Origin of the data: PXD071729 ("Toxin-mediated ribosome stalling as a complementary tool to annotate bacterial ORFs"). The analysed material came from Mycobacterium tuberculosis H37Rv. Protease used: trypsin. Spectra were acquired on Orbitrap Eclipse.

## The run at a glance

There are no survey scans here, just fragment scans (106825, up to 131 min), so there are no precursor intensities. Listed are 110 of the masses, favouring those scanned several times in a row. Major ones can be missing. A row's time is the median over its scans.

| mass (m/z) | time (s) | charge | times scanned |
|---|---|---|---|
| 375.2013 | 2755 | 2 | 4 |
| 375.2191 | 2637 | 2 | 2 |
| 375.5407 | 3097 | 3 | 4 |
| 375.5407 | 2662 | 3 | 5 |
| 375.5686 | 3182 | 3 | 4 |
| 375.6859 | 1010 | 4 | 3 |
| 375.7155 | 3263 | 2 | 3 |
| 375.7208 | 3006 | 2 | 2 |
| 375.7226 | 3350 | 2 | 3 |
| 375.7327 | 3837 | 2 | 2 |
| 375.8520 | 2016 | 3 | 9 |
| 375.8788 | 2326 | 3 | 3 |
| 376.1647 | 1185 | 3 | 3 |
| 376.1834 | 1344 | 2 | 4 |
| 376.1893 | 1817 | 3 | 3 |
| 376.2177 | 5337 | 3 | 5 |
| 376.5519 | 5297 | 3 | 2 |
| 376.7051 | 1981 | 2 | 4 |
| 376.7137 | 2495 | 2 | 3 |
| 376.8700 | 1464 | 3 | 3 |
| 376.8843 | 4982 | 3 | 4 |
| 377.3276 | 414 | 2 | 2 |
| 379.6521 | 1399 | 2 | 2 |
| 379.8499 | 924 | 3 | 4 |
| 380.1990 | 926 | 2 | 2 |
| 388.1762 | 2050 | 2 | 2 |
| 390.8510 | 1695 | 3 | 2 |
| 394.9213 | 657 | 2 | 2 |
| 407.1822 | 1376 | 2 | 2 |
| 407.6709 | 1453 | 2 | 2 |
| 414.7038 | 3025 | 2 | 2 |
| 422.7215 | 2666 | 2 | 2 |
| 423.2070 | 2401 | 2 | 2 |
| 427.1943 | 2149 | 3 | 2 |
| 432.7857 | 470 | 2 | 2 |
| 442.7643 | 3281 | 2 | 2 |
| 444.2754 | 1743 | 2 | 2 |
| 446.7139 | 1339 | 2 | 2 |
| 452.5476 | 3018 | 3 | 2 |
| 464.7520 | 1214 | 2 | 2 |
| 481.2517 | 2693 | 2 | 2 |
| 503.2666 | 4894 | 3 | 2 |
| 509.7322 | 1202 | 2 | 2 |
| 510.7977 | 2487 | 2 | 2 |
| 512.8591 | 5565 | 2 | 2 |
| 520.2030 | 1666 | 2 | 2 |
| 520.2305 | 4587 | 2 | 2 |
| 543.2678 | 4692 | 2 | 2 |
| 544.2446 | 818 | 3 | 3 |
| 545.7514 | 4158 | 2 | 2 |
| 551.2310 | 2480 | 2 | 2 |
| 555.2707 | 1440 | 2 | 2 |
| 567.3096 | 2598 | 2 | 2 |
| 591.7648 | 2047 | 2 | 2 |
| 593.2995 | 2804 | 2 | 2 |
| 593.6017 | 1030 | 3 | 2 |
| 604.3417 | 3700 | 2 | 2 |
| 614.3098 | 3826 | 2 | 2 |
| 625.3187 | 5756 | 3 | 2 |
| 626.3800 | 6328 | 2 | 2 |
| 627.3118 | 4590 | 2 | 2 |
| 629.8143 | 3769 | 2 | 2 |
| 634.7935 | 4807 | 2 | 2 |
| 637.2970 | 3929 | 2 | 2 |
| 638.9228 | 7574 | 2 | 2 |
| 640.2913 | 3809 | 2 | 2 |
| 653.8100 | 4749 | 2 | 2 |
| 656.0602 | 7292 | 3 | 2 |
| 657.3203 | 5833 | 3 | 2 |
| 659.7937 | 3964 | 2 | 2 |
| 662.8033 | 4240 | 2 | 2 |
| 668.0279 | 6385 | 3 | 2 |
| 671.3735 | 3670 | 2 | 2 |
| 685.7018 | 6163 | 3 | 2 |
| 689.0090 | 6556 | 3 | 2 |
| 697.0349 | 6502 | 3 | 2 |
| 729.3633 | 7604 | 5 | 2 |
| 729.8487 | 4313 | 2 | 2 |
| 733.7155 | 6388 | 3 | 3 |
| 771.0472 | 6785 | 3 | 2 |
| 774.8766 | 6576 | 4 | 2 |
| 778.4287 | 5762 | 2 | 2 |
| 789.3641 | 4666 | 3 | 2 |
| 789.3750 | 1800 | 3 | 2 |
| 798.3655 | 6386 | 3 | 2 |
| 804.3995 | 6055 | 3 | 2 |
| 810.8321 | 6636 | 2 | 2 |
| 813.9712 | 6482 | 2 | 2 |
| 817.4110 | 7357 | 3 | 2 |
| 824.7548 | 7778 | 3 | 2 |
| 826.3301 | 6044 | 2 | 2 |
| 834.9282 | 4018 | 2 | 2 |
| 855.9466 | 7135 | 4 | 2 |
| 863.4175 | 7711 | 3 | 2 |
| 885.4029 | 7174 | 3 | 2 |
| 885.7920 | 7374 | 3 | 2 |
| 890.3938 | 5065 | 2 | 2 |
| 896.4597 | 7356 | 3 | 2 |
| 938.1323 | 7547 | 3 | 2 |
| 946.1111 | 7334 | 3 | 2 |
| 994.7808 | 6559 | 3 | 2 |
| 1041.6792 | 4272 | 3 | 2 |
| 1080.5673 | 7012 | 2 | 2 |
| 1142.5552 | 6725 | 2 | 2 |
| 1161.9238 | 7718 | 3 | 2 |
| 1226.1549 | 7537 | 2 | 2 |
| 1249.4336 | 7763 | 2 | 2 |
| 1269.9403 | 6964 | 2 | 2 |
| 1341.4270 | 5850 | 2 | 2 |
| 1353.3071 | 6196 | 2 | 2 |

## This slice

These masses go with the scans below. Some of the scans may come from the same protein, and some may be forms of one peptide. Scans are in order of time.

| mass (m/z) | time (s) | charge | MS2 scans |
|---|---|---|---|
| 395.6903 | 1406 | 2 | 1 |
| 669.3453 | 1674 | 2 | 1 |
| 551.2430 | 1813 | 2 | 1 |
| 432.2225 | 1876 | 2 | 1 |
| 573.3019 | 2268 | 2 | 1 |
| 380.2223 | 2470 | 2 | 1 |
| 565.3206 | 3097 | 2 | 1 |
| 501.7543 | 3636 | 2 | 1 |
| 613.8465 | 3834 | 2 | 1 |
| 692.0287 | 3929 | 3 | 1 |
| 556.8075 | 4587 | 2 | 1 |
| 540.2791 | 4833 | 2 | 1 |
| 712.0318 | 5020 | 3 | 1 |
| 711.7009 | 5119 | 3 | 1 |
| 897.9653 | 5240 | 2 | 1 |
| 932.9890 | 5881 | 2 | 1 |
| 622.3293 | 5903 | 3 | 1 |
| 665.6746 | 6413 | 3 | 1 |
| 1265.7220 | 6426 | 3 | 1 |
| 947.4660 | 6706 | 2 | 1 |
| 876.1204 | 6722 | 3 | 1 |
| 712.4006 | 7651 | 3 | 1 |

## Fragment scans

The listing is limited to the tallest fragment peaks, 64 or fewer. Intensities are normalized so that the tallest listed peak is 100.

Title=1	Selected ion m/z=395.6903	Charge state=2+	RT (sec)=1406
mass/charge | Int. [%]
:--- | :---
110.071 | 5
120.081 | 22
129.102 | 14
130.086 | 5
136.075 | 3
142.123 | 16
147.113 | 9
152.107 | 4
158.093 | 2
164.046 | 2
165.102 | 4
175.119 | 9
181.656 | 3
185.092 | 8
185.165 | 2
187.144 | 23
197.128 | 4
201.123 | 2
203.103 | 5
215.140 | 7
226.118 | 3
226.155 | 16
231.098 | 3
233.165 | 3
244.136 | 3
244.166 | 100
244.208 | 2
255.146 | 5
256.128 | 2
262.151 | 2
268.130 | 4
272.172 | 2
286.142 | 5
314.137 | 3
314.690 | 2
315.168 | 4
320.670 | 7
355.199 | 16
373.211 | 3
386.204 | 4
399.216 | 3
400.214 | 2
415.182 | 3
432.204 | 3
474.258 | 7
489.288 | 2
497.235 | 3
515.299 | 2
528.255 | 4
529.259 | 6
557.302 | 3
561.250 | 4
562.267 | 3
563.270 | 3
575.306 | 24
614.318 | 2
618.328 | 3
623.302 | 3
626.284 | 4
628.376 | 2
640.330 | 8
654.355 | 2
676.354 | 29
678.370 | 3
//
Explained peaks: no assignments
Best candidate: none found

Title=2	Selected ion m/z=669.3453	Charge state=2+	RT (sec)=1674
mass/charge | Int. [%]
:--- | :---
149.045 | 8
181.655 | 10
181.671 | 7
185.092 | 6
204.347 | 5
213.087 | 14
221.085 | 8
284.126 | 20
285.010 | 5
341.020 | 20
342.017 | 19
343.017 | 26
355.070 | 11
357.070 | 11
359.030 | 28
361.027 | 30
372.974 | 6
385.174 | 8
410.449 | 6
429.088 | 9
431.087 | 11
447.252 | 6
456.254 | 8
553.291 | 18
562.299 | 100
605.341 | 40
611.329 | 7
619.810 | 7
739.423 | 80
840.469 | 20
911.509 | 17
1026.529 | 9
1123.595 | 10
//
Explained peaks: 185.092 internal-DP-CO, 213.087 internal-DP, 284.126 internal-PDA, 385.174 internal-PDAT, 447.252 y9-H2O(2+), 456.254 y9(2+), 553.291 y11-H2O(2+), 562.299 y11(2+), 619.810 y12(2+), 739.423 y7, 840.469 y8, 911.509 y9, 1026.529 y10, 1123.595 y11
Best candidate: VDPDATPGRPNAK
Est. probability: 0.99
Next best: n/a
Source protein: Abasic site processing protein (Rv3226c, O05872)

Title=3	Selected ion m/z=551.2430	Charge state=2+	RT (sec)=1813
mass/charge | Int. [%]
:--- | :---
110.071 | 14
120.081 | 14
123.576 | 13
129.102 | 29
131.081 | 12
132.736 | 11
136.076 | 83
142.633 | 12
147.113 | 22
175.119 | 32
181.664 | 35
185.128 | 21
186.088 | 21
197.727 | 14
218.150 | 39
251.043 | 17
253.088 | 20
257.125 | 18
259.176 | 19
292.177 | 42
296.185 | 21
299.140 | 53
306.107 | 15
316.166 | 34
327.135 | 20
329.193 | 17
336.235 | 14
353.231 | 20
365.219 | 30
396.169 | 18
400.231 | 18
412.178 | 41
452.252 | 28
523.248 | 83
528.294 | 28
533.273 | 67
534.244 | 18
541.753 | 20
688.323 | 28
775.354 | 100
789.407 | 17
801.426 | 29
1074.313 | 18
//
Explained peaks: 136.076 Imm-Y, 175.119 y1, 299.140 a2, 327.135 b2, 329.193 y3, 400.231 y4, 528.294 y5, 688.323 y6, 775.354 y7
Best candidate: YYSC[+57.0215]QAPGR
Est. probability: 0.99
Next best: n/a
Source protein: Heme uptake protein MmpL11 (mmpL11, P9WJT9)

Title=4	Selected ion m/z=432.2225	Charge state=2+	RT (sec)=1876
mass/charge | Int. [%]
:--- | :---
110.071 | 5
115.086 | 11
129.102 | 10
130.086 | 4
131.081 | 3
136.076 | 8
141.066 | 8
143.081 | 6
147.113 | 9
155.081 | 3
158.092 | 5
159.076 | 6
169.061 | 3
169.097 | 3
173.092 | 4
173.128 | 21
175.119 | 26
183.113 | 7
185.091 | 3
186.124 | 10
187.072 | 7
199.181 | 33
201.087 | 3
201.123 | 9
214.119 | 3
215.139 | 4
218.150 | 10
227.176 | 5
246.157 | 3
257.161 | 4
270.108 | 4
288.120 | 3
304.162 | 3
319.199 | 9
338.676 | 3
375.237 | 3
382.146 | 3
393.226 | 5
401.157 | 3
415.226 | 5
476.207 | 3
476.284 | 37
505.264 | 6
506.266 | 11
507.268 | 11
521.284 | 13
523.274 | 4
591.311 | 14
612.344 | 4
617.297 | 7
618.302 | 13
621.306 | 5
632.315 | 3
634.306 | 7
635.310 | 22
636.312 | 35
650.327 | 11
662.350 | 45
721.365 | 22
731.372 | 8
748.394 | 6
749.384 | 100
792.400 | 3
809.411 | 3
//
Explained peaks: 115.086 a2, 143.081 b2, 158.092 y1-NH3, 175.119 y1, 186.124 a3, 214.119 b3, 246.157 y2, 393.226 y3, 521.284 y4, 632.315 y5-H2O, 650.327 y5, 721.365 y6, 792.400 y7
Best candidate: AAAEQFAR
Est. probability: 0.99
Next best: n/a
Source protein: tRNA(Ile)-lysidine synthase (tilS, P9WG53)

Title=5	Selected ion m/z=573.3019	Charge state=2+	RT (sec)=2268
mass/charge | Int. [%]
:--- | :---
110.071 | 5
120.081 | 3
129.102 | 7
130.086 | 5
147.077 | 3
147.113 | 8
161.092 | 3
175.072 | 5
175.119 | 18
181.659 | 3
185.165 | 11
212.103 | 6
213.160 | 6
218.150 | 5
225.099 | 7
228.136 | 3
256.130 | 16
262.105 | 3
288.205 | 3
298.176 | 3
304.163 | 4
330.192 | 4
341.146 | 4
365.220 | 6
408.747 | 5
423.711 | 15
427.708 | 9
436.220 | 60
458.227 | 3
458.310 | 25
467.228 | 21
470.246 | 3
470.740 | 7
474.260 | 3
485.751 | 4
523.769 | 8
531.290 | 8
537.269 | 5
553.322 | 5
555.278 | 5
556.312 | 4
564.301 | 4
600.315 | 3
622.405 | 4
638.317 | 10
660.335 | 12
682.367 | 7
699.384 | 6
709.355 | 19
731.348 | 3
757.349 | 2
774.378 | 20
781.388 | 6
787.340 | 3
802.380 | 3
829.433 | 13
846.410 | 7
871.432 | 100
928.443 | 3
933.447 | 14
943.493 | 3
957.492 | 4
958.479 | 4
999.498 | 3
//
Explained peaks: 110.071 Imm-H, 120.081 Imm-F, 129.102 y1-H2O, 130.086 y1-NH3, 147.113 y1, 185.165 a2, 213.160 b2, 218.150 y2, 365.220 y3, 423.711 y8(2+), 458.227 y9-H2O(2+), 467.228 y9(2+), 523.769 y10(2+), 537.269 y5, 564.301 parent-H2O(2+), 638.317 y6, 709.355 y7, 781.388 b8, 846.410 y8, 933.447 y9, 999.498 b10
Best candidate: VLSHATGDFAK
Est. probability: 0.99
Next best: n/a
Source protein: Probable conserved Mce associated protein (Rv0177, O07421)

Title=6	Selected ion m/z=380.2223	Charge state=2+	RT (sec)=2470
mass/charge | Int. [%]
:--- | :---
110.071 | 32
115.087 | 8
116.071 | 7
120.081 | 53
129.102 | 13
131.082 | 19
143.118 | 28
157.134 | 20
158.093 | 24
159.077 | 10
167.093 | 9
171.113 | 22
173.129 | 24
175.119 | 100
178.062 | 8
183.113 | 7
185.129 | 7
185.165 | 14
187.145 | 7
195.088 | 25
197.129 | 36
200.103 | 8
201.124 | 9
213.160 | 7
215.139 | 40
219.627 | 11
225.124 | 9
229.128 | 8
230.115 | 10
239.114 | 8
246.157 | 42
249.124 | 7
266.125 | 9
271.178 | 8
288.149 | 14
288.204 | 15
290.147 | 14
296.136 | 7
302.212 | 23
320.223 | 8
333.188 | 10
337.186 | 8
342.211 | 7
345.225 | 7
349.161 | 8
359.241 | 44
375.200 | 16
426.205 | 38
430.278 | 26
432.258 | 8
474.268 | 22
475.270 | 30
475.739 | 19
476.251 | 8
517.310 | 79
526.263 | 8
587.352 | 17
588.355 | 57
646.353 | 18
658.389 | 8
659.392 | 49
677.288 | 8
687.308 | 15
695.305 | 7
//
Explained peaks: 158.093 y1-NH3, 175.119 y1, 229.128 y2-NH3, 246.157 y2, 342.211 y3-NH3, 359.241 y3, 474.268 y4, 587.352 y5, 658.389 y6
Best candidate: TALDLAR
Est. probability: 0.70
Next best: LTADIAR (confidence 0.15); ELSAAIR (confidence 0.10)

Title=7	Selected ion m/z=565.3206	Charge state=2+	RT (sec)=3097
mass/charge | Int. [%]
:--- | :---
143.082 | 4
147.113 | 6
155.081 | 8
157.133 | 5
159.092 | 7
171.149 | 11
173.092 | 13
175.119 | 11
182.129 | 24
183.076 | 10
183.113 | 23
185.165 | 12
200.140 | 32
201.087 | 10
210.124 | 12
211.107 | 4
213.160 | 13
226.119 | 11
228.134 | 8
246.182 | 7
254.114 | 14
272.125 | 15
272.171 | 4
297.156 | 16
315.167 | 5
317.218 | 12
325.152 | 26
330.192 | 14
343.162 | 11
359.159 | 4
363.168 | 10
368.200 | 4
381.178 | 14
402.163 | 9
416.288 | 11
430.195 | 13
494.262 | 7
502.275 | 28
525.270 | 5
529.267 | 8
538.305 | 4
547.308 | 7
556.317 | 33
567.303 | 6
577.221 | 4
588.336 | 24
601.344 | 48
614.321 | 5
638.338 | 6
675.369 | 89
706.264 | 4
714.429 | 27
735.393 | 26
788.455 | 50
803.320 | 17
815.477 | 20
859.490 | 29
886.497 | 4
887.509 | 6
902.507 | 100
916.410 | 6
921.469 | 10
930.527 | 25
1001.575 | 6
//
Explained peaks: 175.119 y1, 200.140 a2, 210.124 b2-H2O, 211.107 b2-NH3, 228.134 b2, 297.156 b3-H2O, 315.167 b3, 502.275 y4, 556.317 parent-H2O(2+), 601.344 y5, 714.429 y6, 815.477 y7, 902.507 y8, 1001.575 y9
Best candidate: QVSTLVNNVR
Est. probability: 0.99
Next best: n/a
Source protein: Abasic site processing protein (Rv3226c, O05872)
Probable co-eluting peptide: EAAALSGDVAVK, charge 2, m/z 565.81; its peaks: 147.113 y1, 201.087 b2, 246.182 y2, 272.125 b3, 317.218 y3, 343.162 b4, 416.288 y4, 588.336 y6, 675.369 y7, 788.455 y8, 859.490 y9, 930.527 y10

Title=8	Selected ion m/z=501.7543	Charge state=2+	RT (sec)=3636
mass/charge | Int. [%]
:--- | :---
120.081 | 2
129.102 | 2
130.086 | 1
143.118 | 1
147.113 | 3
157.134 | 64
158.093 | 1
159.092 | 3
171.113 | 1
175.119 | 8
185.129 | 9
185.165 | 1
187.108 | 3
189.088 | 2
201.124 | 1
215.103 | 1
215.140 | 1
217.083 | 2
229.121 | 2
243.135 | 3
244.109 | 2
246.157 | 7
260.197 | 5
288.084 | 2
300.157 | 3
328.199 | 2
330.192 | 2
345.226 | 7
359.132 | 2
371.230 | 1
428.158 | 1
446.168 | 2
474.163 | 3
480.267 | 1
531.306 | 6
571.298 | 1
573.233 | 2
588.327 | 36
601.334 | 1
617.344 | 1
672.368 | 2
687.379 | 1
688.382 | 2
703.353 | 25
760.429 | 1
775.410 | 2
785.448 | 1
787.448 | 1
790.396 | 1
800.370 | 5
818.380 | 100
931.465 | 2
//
Explained peaks: 143.118 internal-VA-CO, 157.134 a2, 158.093 y1-NH3, 159.092 Imm-W, 171.113 internal-VA, 175.119 y1, 185.129 b2, 201.124 internal-ID-CO, 229.121 internal-ID, 244.109 internal-GW, 246.157 y2, 288.084 internal-DDG, 300.157 b3, 328.199 y3-NH3, 345.226 y3, 474.163 internal-DDGW, 531.306 y4, 571.298 y5-NH3, 588.327 y5, 703.353 y6, 800.370 y7-H2O, 818.380 y7, 931.465 y8
Best candidate: AIDDGWVAR
Est. probability: 0.99
Next best: n/a
Source protein: Threonine synthase (thrC, P9WG59)

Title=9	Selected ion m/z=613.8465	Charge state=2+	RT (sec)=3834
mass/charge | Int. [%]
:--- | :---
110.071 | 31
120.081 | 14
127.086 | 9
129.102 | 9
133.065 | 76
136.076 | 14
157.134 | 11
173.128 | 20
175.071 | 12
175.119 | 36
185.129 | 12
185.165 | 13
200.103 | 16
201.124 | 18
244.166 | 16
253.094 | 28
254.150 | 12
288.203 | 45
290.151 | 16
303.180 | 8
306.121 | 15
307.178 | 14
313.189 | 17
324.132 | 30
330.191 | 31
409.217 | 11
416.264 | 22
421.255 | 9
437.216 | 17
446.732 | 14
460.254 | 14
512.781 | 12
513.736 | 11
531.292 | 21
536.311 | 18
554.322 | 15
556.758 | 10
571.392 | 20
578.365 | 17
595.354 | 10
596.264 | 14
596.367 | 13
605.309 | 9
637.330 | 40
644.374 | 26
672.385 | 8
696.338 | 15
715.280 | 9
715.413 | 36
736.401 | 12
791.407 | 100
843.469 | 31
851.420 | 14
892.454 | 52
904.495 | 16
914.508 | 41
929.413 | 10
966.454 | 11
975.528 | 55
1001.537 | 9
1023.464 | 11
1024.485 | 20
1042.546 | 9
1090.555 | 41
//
Explained peaks: 157.134 a2, 175.119 y1, 185.129 b2, 288.203 y2, 313.189 b3, 460.254 y4, 512.781 y10-H2O(2+), 531.292 y5, 644.374 y6, 715.413 y7, 843.469 y8, 914.508 y9
Best candidate: LAQAQALAGDIR
Est. probability: 0.99
Next best: n/a
Source protein: Uncharacterized protein Rv2077c (Rv2077c, P9WLL1)
Probable co-eluting peptide: HDALPYDLAGR, charge 2, m/z 614.31; its peaks: 253.094 b2, 303.180 y3, 324.132 b3, 416.264 y4, 437.216 b4, 791.407 y7, 904.495 y8, 975.528 y9, 1090.555 y10

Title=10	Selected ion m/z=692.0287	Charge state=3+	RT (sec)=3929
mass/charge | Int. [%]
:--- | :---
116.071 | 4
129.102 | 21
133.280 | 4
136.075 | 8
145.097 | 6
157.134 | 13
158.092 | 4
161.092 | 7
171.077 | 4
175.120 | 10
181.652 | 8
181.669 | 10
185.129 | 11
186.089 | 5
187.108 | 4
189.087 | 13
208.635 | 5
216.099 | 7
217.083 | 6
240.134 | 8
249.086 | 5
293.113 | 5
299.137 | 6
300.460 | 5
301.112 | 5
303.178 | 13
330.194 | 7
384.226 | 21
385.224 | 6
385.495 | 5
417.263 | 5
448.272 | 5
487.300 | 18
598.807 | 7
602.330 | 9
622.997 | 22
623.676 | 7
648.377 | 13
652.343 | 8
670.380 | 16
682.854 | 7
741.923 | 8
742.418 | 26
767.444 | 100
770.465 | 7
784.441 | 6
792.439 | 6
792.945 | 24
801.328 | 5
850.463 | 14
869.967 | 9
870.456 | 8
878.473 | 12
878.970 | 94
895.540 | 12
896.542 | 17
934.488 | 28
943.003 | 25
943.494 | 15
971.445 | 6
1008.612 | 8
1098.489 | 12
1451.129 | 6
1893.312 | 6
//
Explained peaks: no assignments
Best candidate: none found

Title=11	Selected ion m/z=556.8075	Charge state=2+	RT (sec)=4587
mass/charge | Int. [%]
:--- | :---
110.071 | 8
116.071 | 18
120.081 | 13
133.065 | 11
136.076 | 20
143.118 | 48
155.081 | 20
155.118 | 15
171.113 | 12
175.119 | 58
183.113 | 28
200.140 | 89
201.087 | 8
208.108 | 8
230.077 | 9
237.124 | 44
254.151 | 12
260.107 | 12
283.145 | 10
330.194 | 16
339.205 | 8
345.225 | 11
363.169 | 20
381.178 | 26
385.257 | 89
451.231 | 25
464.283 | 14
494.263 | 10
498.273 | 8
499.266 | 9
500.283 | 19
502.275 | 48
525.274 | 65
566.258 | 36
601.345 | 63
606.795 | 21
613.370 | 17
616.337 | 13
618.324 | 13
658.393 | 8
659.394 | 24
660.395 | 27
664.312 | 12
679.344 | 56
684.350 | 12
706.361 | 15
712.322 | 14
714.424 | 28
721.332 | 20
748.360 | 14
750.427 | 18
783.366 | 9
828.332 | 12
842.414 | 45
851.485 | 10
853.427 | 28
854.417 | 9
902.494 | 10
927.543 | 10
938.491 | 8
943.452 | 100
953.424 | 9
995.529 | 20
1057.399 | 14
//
Compared with scan 7, the neutral mass is about 17.03 Da lighter. The peaks in common include scan 7's y1, y4, y5, y6 and y8.
Explained peaks: 175.119 y1, 183.113 a2, 381.178 b4-H2O, 494.263 b5-H2O, 502.275 y4, 601.345 y5, 714.424 y6, 902.494 y8, 938.491 b9
Best candidate: [-17.0265]-QVSTLVNNVR
Est. probability: 0.99
Next best: n/a
Source protein: Abasic site processing protein (Rv3226c, O05872)
Probable co-eluting peptide: NINDGC[+57.0215]GSTHLDPLR, charge 3, m/z 556.93; its peaks: 385.257 y3, 500.283 y4, 613.370 y5, 750.427 y6, 995.529 y9

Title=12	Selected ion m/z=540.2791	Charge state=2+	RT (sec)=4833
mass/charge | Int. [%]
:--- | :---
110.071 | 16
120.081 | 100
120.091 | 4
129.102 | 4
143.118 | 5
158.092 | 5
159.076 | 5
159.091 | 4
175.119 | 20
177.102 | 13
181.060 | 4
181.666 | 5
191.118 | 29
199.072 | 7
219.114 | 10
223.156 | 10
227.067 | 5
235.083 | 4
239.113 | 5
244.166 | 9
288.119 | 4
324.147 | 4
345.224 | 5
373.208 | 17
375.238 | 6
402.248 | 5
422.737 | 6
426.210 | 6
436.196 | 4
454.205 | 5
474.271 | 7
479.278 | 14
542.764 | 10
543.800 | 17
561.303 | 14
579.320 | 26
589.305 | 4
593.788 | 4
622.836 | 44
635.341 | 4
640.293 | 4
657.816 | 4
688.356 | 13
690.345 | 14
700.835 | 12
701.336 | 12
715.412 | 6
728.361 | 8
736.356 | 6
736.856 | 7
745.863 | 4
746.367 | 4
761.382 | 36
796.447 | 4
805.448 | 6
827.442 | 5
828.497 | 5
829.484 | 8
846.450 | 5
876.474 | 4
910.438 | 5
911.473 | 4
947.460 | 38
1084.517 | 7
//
Explained peaks: no assignments
Best candidate: no confident match
Some peaks fit a peptide that may have been co-isolated: FASGATHWAEGETVR, charge 3, m/z 540.26; its peaks: 175.119 y1, 219.114 b2, 561.303 y5, 690.345 y6, 761.382 y7, 947.460 y8, 1084.517 y9

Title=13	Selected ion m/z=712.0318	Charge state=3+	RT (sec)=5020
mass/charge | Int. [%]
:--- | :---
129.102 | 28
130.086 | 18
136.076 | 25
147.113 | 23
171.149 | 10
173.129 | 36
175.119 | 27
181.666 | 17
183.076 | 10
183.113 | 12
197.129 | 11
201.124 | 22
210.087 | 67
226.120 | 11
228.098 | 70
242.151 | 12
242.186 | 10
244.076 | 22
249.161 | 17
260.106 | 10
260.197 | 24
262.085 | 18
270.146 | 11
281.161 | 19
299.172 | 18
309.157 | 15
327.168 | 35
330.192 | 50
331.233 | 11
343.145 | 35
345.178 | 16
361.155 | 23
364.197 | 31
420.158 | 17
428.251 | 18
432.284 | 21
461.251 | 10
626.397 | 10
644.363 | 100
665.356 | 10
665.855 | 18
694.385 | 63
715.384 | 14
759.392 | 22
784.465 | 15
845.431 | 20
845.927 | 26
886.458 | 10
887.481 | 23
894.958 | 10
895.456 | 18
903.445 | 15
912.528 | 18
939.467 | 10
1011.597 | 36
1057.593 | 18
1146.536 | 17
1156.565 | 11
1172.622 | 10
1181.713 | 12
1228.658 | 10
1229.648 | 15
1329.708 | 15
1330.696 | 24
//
Explained peaks: 129.102 y1-H2O, 130.086 y1-NH3, 147.113 y1, 228.098 b3-H2O, 242.186 y2-H2O, 260.197 y2, 327.168 b4-H2O, 331.233 y3, 343.145 internal-VC[+57.0215]T-H2O, 345.178 b4, 361.155 internal-VC[+57.0215]T, 432.284 y4, 644.363 y6, 665.855 y13(2+), 715.384 y14(2+), 759.392 y7, 845.927 y16(2+), 886.458 y17-H2O(2+), 887.481 y8, 895.456 y17(2+), 1057.593 y10, 1172.622 y11, 1229.648 y12, 1330.696 y13
Best candidate: GSTVVC[+57.0215]TVTGN[+0.9840]GLKDPDTALK
Est. probability: 0.98
Next best: n/a
Source protein: Threonine synthase (thrC, P9WG59)

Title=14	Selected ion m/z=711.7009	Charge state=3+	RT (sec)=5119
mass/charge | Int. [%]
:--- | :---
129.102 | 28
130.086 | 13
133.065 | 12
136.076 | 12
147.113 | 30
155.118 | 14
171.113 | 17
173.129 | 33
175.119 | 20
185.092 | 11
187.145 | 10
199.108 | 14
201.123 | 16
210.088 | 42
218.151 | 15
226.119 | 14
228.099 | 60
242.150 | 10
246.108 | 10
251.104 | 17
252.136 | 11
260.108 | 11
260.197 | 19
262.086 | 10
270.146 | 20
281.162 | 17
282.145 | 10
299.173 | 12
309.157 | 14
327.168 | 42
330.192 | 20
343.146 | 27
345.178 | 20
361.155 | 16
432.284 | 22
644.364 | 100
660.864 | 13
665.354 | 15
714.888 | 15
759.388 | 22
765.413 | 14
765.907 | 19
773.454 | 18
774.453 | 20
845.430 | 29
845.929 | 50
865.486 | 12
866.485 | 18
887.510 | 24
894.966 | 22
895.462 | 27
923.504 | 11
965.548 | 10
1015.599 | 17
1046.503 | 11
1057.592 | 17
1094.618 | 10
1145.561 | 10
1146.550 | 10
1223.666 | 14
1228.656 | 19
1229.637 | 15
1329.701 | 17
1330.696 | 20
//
Compared with scan 13, this peptide measures about 0.99 Da lighter. The peaks in common include that scan's b4, y1, y2, y4, y6, y7 and y10. Shifted by that mass, divided by the ion's charge: that scan's y12 to 1228.656, y13 to 1329.701, y13(2+) to 665.354, y14(2+) to 714.888, y16(2+) to 845.430.
Explained peaks: 129.102 y1-H2O, 130.086 y1-NH3, 147.113 y1, 228.099 b3-H2O, 246.108 b3, 260.197 y2, 327.168 b4-H2O, 343.146 internal-VC[+57.0215]T-H2O, 345.178 b4, 361.155 internal-VC[+57.0215]T, 432.284 y4, 644.364 y6, 665.354 y13(2+), 714.888 y14(2+), 759.388 y7, 765.413 y15(2+), 845.430 y16(2+), 845.929 y16(2+) iso1, 894.966 y17(2+), 895.462 y17(2+) iso1, 1057.592 y10, 1228.656 y12, 1329.701 y13, 1330.696 y13 iso1
Best candidate: GSTVVC[+57.0215]TVTGNGLKDPDTALK
Est. probability: 0.99
Next best: n/a
Source protein: Threonine synthase (thrC, P9WG59)

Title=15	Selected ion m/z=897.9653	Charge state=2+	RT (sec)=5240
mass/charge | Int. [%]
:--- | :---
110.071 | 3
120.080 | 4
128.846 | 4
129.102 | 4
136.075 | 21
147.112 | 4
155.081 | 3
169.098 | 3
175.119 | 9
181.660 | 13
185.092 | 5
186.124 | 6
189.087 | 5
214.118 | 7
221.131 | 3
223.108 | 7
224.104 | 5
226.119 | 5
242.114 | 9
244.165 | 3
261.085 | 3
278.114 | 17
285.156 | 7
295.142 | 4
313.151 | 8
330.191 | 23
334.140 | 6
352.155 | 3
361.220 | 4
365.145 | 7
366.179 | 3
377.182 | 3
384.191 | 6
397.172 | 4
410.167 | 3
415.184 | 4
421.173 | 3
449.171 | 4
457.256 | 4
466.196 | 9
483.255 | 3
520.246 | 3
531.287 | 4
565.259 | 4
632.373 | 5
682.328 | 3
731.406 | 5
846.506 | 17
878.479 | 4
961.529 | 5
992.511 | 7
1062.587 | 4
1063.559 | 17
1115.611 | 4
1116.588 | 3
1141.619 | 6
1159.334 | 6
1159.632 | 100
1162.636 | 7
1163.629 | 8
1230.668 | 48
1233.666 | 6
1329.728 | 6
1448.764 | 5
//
Explained peaks: 136.075 Imm-Y, 169.098 internal-AP, 175.119 y1, 186.124 internal-NV-CO, 189.087 b2, 214.118 internal-NV, 278.114 internal-YN, 285.156 internal-NVA, 334.140 b3-H2O, 361.220 y3, 365.145 internal-SYN, 377.182 internal-YNV, 415.184 internal-PTDT, 449.171 b4-NH3, 466.196 b4, 565.259 b5, 632.373 y6, 846.506 y8, 961.529 y9, 1062.587 y10, 1141.619 y11-H2O, 1159.632 y11, 1230.668 y12, 1329.728 y13
Best candidate: TSYNVAPTDTIATVVSR
Est. probability: 0.99
Next best: n/a
Source protein: Abasic site processing protein (Rv3226c, O05872)
Probable co-eluting peptide: FTPSGAAVANFTVASTPR, charge 2, m/z 897.46; its peaks: 531.287 y5, 731.406 y7, 878.479 y8, 992.511 y9, 1063.559 y10, 1233.666 y12

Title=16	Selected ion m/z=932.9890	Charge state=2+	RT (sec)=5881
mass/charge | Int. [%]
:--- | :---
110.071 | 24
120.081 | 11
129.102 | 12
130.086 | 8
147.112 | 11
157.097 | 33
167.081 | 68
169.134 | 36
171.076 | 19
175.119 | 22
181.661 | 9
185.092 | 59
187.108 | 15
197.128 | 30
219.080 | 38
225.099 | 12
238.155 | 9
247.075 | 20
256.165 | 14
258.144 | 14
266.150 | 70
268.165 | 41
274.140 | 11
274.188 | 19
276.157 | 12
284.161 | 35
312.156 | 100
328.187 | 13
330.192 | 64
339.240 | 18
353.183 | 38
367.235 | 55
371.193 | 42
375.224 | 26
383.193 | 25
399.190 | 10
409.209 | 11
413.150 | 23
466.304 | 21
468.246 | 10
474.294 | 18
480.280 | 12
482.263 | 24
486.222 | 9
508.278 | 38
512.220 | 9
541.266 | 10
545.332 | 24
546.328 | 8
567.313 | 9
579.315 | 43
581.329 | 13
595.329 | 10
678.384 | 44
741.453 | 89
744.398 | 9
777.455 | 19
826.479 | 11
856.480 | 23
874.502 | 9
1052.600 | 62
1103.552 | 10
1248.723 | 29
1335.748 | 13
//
Explained peaks: 129.102 y1-H2O, 130.086 y1-NH3, 147.112 y1, 219.080 a2, 247.075 b2, 258.144 y2-H2O, 266.150 internal-PSV-H2O, 268.165 internal-PVA, 274.140 internal-SVS, 276.157 y2, 284.161 internal-PSV, 312.156 internal-PVD, 328.187 internal-VVE, 367.235 internal-PVAV, 371.193 internal-PSVS, 375.224 y3, 383.193 internal-DPVA, 409.209 internal-PVDP, 413.150 b4-H2O, 466.304 internal-PVAVV, 468.246 internal-PSVSP, 474.294 y4, 508.278 internal-PVPVD, 512.220 b5-H2O, 545.332 y5, 567.313 internal-PSVSPV, 579.315 internal-PVDPVA, 741.453 y7, 856.480 y8, 1052.600 y10, 1248.723 y12, 1335.748 y13
Best candidate: DMPSVSPVPVDPVAVVEK
Est. probability: 0.99
Next best: n/a
Source protein: Threonine synthase (thrC, P9WG59)

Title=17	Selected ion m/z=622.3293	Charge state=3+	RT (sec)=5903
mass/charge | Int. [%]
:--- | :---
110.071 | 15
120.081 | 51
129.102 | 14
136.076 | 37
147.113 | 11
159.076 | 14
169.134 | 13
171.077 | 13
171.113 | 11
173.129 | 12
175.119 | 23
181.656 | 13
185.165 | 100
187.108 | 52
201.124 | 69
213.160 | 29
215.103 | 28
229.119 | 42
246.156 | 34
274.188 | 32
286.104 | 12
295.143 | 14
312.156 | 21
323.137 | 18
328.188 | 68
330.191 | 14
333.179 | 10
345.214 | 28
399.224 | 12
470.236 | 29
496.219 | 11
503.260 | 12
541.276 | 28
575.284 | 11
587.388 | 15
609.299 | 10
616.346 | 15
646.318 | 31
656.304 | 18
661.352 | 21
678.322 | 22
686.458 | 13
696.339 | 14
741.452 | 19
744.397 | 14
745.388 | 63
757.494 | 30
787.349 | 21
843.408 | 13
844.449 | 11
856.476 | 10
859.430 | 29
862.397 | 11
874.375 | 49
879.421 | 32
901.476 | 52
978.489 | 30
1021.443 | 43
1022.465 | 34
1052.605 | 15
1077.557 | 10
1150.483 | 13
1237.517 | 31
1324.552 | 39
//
Same neutral mass as scan 16, in a different charge state and at about the same time. Shared peaks include that scan's y1, y7, y8 and y10.
Explained peaks: 129.102 y1-H2O, 147.113 y1, 616.346 y12-NH3(2+), 741.452 y7, 856.476 y8, 1052.605 y10
Best candidate: DMPSVSPVPVDPVAVVEK
Est. probability: 0.60
Next best: n/a
Source protein: Threonine synthase (thrC, P9WG59), if the peptide is right
Probable co-eluting peptide: VLDVISSEFSMDAHADK, charge 3, m/z 621.97; its peaks: 213.160 b2, 328.188 b3, 333.179 y3, 470.236 y4, 541.276 y5, 656.304 y6, 874.375 y8, 1021.443 y9, 1150.483 y10, 1237.517 y11, 1324.552 y12

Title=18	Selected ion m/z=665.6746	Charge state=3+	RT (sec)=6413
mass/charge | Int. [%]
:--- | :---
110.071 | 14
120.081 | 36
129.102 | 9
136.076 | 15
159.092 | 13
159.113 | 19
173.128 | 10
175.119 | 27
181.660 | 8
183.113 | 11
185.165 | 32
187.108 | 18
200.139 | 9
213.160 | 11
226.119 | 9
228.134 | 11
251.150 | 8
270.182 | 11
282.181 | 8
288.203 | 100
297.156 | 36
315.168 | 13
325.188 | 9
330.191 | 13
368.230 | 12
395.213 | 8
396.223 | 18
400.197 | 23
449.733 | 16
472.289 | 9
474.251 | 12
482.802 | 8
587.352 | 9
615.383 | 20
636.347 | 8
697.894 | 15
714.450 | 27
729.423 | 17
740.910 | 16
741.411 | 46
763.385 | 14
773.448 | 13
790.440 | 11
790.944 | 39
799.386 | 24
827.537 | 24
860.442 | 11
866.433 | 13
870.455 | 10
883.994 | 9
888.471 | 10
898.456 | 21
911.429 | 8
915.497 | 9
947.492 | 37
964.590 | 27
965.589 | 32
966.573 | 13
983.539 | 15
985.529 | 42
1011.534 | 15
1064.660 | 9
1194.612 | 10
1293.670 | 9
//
Explained peaks: 110.071 Imm-H, 159.092 Imm-W, 175.119 y1, 185.165 a2, 213.160 b2, 228.134 y4-NH3(2+), 288.203 y2, 472.289 y4, 729.423 y7, 915.497 y8
Best candidate: LVDHTEWAQWGSLPSLR
Est. probability: 0.90
Next best: n/a
Source protein: Uncharacterized protein Rv0477 (Rv0477, P9WKV9)
Probable co-eluting peptide: RFHATGEVLPDSVVAELR, charge 3, m/z 666.03; its peaks: 587.352 y5, 773.448 y7, 799.386 b7, 898.456 b8, 985.529 y9, 1011.534 b9

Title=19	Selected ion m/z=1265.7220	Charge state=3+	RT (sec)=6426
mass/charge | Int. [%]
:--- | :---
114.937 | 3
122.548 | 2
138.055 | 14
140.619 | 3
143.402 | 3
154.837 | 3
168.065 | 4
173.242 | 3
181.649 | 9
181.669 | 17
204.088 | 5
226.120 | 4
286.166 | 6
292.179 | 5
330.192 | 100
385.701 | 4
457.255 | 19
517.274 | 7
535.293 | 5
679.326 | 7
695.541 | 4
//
Explained peaks: no assignments
Best candidate: not identified

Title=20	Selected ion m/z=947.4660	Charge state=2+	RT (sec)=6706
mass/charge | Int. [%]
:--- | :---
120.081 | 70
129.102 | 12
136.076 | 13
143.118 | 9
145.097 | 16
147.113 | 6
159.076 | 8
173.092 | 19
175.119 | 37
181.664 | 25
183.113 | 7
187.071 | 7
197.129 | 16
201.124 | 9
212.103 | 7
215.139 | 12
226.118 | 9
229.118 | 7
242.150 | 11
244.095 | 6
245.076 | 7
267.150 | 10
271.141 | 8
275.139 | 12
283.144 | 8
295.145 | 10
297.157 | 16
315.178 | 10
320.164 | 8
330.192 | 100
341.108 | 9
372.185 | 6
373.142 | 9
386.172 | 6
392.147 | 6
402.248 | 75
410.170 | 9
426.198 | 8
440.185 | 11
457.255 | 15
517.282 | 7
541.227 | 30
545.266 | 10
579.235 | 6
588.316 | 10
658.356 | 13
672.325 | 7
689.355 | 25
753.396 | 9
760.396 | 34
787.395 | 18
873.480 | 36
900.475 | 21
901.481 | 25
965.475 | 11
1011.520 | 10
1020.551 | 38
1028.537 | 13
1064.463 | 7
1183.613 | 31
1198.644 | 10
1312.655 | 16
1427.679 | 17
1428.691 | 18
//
Explained peaks: 120.081 Imm-F, 136.076 Imm-Y, 145.097 a2, 159.076 internal-AD-CO, 173.092 b2, 175.119 y1, 187.071 internal-AD, 244.095 internal-DAG, 245.076 internal-DE, 267.150 internal-FF-CO, 295.145 internal-FF, 320.164 b3, 372.185 y8-NH3(2+), 392.147 internal-FDE, 402.248 y4, 410.170 internal-FFD, 440.185 internal-EYF, 517.282 y5, 588.316 y6, 672.325 y7-NH3, 689.355 y7, 760.396 y8, 873.480 y9, 1020.551 y10, 1183.613 y11, 1312.655 y12, 1427.679 y13, 1428.691 y13 iso1
Best candidate: TAFFDEYFLATADAGVR
Est. probability: 0.90
Next best: n/a
Source protein: Putative S-adenosyl-L-methionine-dependent methyltransferase Rv3767c (Rv3767c, P9WFH5)

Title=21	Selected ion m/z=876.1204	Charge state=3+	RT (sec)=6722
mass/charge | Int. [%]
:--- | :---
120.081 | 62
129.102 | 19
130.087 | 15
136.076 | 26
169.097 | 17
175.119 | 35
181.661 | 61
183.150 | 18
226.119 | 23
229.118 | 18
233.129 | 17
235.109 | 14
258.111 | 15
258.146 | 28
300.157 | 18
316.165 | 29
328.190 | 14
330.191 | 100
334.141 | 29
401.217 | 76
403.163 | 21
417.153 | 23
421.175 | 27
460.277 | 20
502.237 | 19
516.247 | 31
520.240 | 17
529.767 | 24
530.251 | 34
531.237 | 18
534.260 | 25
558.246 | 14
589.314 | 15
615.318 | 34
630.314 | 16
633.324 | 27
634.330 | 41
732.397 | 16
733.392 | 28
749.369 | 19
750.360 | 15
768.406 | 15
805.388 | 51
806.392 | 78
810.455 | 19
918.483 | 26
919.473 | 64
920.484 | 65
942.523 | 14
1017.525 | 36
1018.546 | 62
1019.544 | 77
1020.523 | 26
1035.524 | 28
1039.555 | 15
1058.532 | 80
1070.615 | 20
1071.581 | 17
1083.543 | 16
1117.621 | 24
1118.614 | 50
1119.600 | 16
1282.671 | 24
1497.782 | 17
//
Explained peaks: 120.081 Imm-F, 175.119 y1, 229.118 b2, 300.157 b3, 401.217 y3, 516.247 y4, 529.767 y10(2+), 810.455 b8, 1058.532 y10, 1083.543 b10
Best candidate: IDALSRPGSWLASNVPGAGFLDPER as its M+1 isotope
Est. probability: 0.90
Next best: n/a
Source protein: Putative S-adenosyl-L-methionine-dependent methyltransferase Rv3767c (Rv3767c, P9WFH5)

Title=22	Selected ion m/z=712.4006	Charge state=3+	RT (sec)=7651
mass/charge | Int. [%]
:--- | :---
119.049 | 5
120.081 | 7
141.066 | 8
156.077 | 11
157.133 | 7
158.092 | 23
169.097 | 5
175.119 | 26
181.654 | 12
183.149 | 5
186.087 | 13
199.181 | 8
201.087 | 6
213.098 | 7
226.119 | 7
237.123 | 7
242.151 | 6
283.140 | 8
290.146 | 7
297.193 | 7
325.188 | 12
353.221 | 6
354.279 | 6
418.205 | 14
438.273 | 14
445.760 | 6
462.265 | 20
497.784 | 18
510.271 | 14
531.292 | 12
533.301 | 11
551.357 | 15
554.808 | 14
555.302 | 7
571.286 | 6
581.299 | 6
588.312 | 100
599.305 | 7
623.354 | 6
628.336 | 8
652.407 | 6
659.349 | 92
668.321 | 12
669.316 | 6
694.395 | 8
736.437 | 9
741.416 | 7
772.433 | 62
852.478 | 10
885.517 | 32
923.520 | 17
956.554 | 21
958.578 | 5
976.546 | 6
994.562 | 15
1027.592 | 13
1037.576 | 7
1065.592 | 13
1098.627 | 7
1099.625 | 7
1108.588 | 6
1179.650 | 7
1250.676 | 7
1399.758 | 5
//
Explained peaks: 158.092 a2, 169.097 internal-AP, 175.119 y1, 186.087 b2, 201.087 internal-AE, 226.119 internal-PAG, 242.151 internal-LQ, 283.140 b3, 290.146 y2, 325.188 internal-PAGV, 418.205 y3, 438.273 internal-PAGVL, 510.271 b6, 531.292 y4, 551.357 internal-PAGVLI, 571.286 y5-NH3, 588.312 y5, 623.354 b7, 659.349 y6, 736.437 b8, 772.433 y7, 885.517 y8, 956.554 y9, 1027.592 y10, 1098.627 y11, 1099.625 y11 iso1, 1179.650 b13, 1250.676 b14, 1399.758 y14
Best candidate: NAPAGVLITAEAAALLAGLQDR
Est. probability: 0.99
Next best: n/a
Source protein: DUF779 domain-containing protein (Rv0459, O53744)

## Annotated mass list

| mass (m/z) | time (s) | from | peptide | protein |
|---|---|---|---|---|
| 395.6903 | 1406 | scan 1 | not assigned | - |
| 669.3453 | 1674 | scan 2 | VDPDATPGRPNAK | Abasic site processing protein (O05872) |
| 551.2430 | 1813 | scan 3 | YYSC[+57.0215]QAPGR | mmpL11 |
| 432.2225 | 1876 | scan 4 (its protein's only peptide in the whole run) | AAAEQFAR | tilS (rests on one peptide) |
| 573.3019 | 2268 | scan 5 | VLSHATGDFAK | Probable conserved Mce associated protein (O07421) |
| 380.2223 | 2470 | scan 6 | TALDLAR (uncertain) | - |
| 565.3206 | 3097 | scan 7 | QVSTLVNNVR | Abasic site processing protein (O05872) |
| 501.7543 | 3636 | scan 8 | AIDDGWVAR | thrC |
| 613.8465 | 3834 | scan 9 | LAQAQALAGDIR | Rv2077c |
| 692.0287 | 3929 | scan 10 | not assigned | - |
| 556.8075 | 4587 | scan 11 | [-17.0265]-QVSTLVNNVR | Abasic site processing protein (O05872) |
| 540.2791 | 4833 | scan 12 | not assigned | - |
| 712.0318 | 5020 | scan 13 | GSTVVC[+57.0215]TVTGN[+0.9840]GLKDPDTALK | thrC |
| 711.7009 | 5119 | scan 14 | GSTVVC[+57.0215]TVTGNGLKDPDTALK | thrC |
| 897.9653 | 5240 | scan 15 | TSYNVAPTDTIATVVSR | Abasic site processing protein (O05872) |
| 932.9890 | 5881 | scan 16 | DMPSVSPVPVDPVAVVEK | thrC |
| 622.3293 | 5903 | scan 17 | DMPSVSPVPVDPVAVVEK (uncertain) | thrC, if the peptide is right |
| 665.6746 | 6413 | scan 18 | LVDHTEWAQWGSLPSLR | Rv0477 |
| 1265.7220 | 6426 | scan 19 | not assigned | - |
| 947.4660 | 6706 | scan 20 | TAFFDEYFLATADAGVR | Rv3767c |
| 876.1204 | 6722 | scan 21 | IDALSRPGSWLASNVPGAGFLDPER as its M+1 isotope | Rv3767c |
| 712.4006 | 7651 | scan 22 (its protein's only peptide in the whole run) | NAPAGVLITAEAAALLAGLQDR | DUF779 domain-containing protein (O53744) (rests on one peptide) |

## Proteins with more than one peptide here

- Scans 2, 7, 11 and 15: 3 peptides of Abasic site processing protein (Rv3226c, O05872). These scans cover residues 32-48, 122-134 and 223-232 of its 252 residues.
- Scans 8, 13, 14 and 16: 3 peptides of Threonine synthase (thrC, P9WG59). These scans cover residues 309-356 of its 360 residues. Scan 17 may belong here too.
- Scans 20 and 21: 2 peptides of Putative S-adenosyl-L-methionine-dependent methyltransferase Rv3767c (Rv3767c, P9WFH5). These scans cover residues 88-104 and 204-228 of its 314 residues.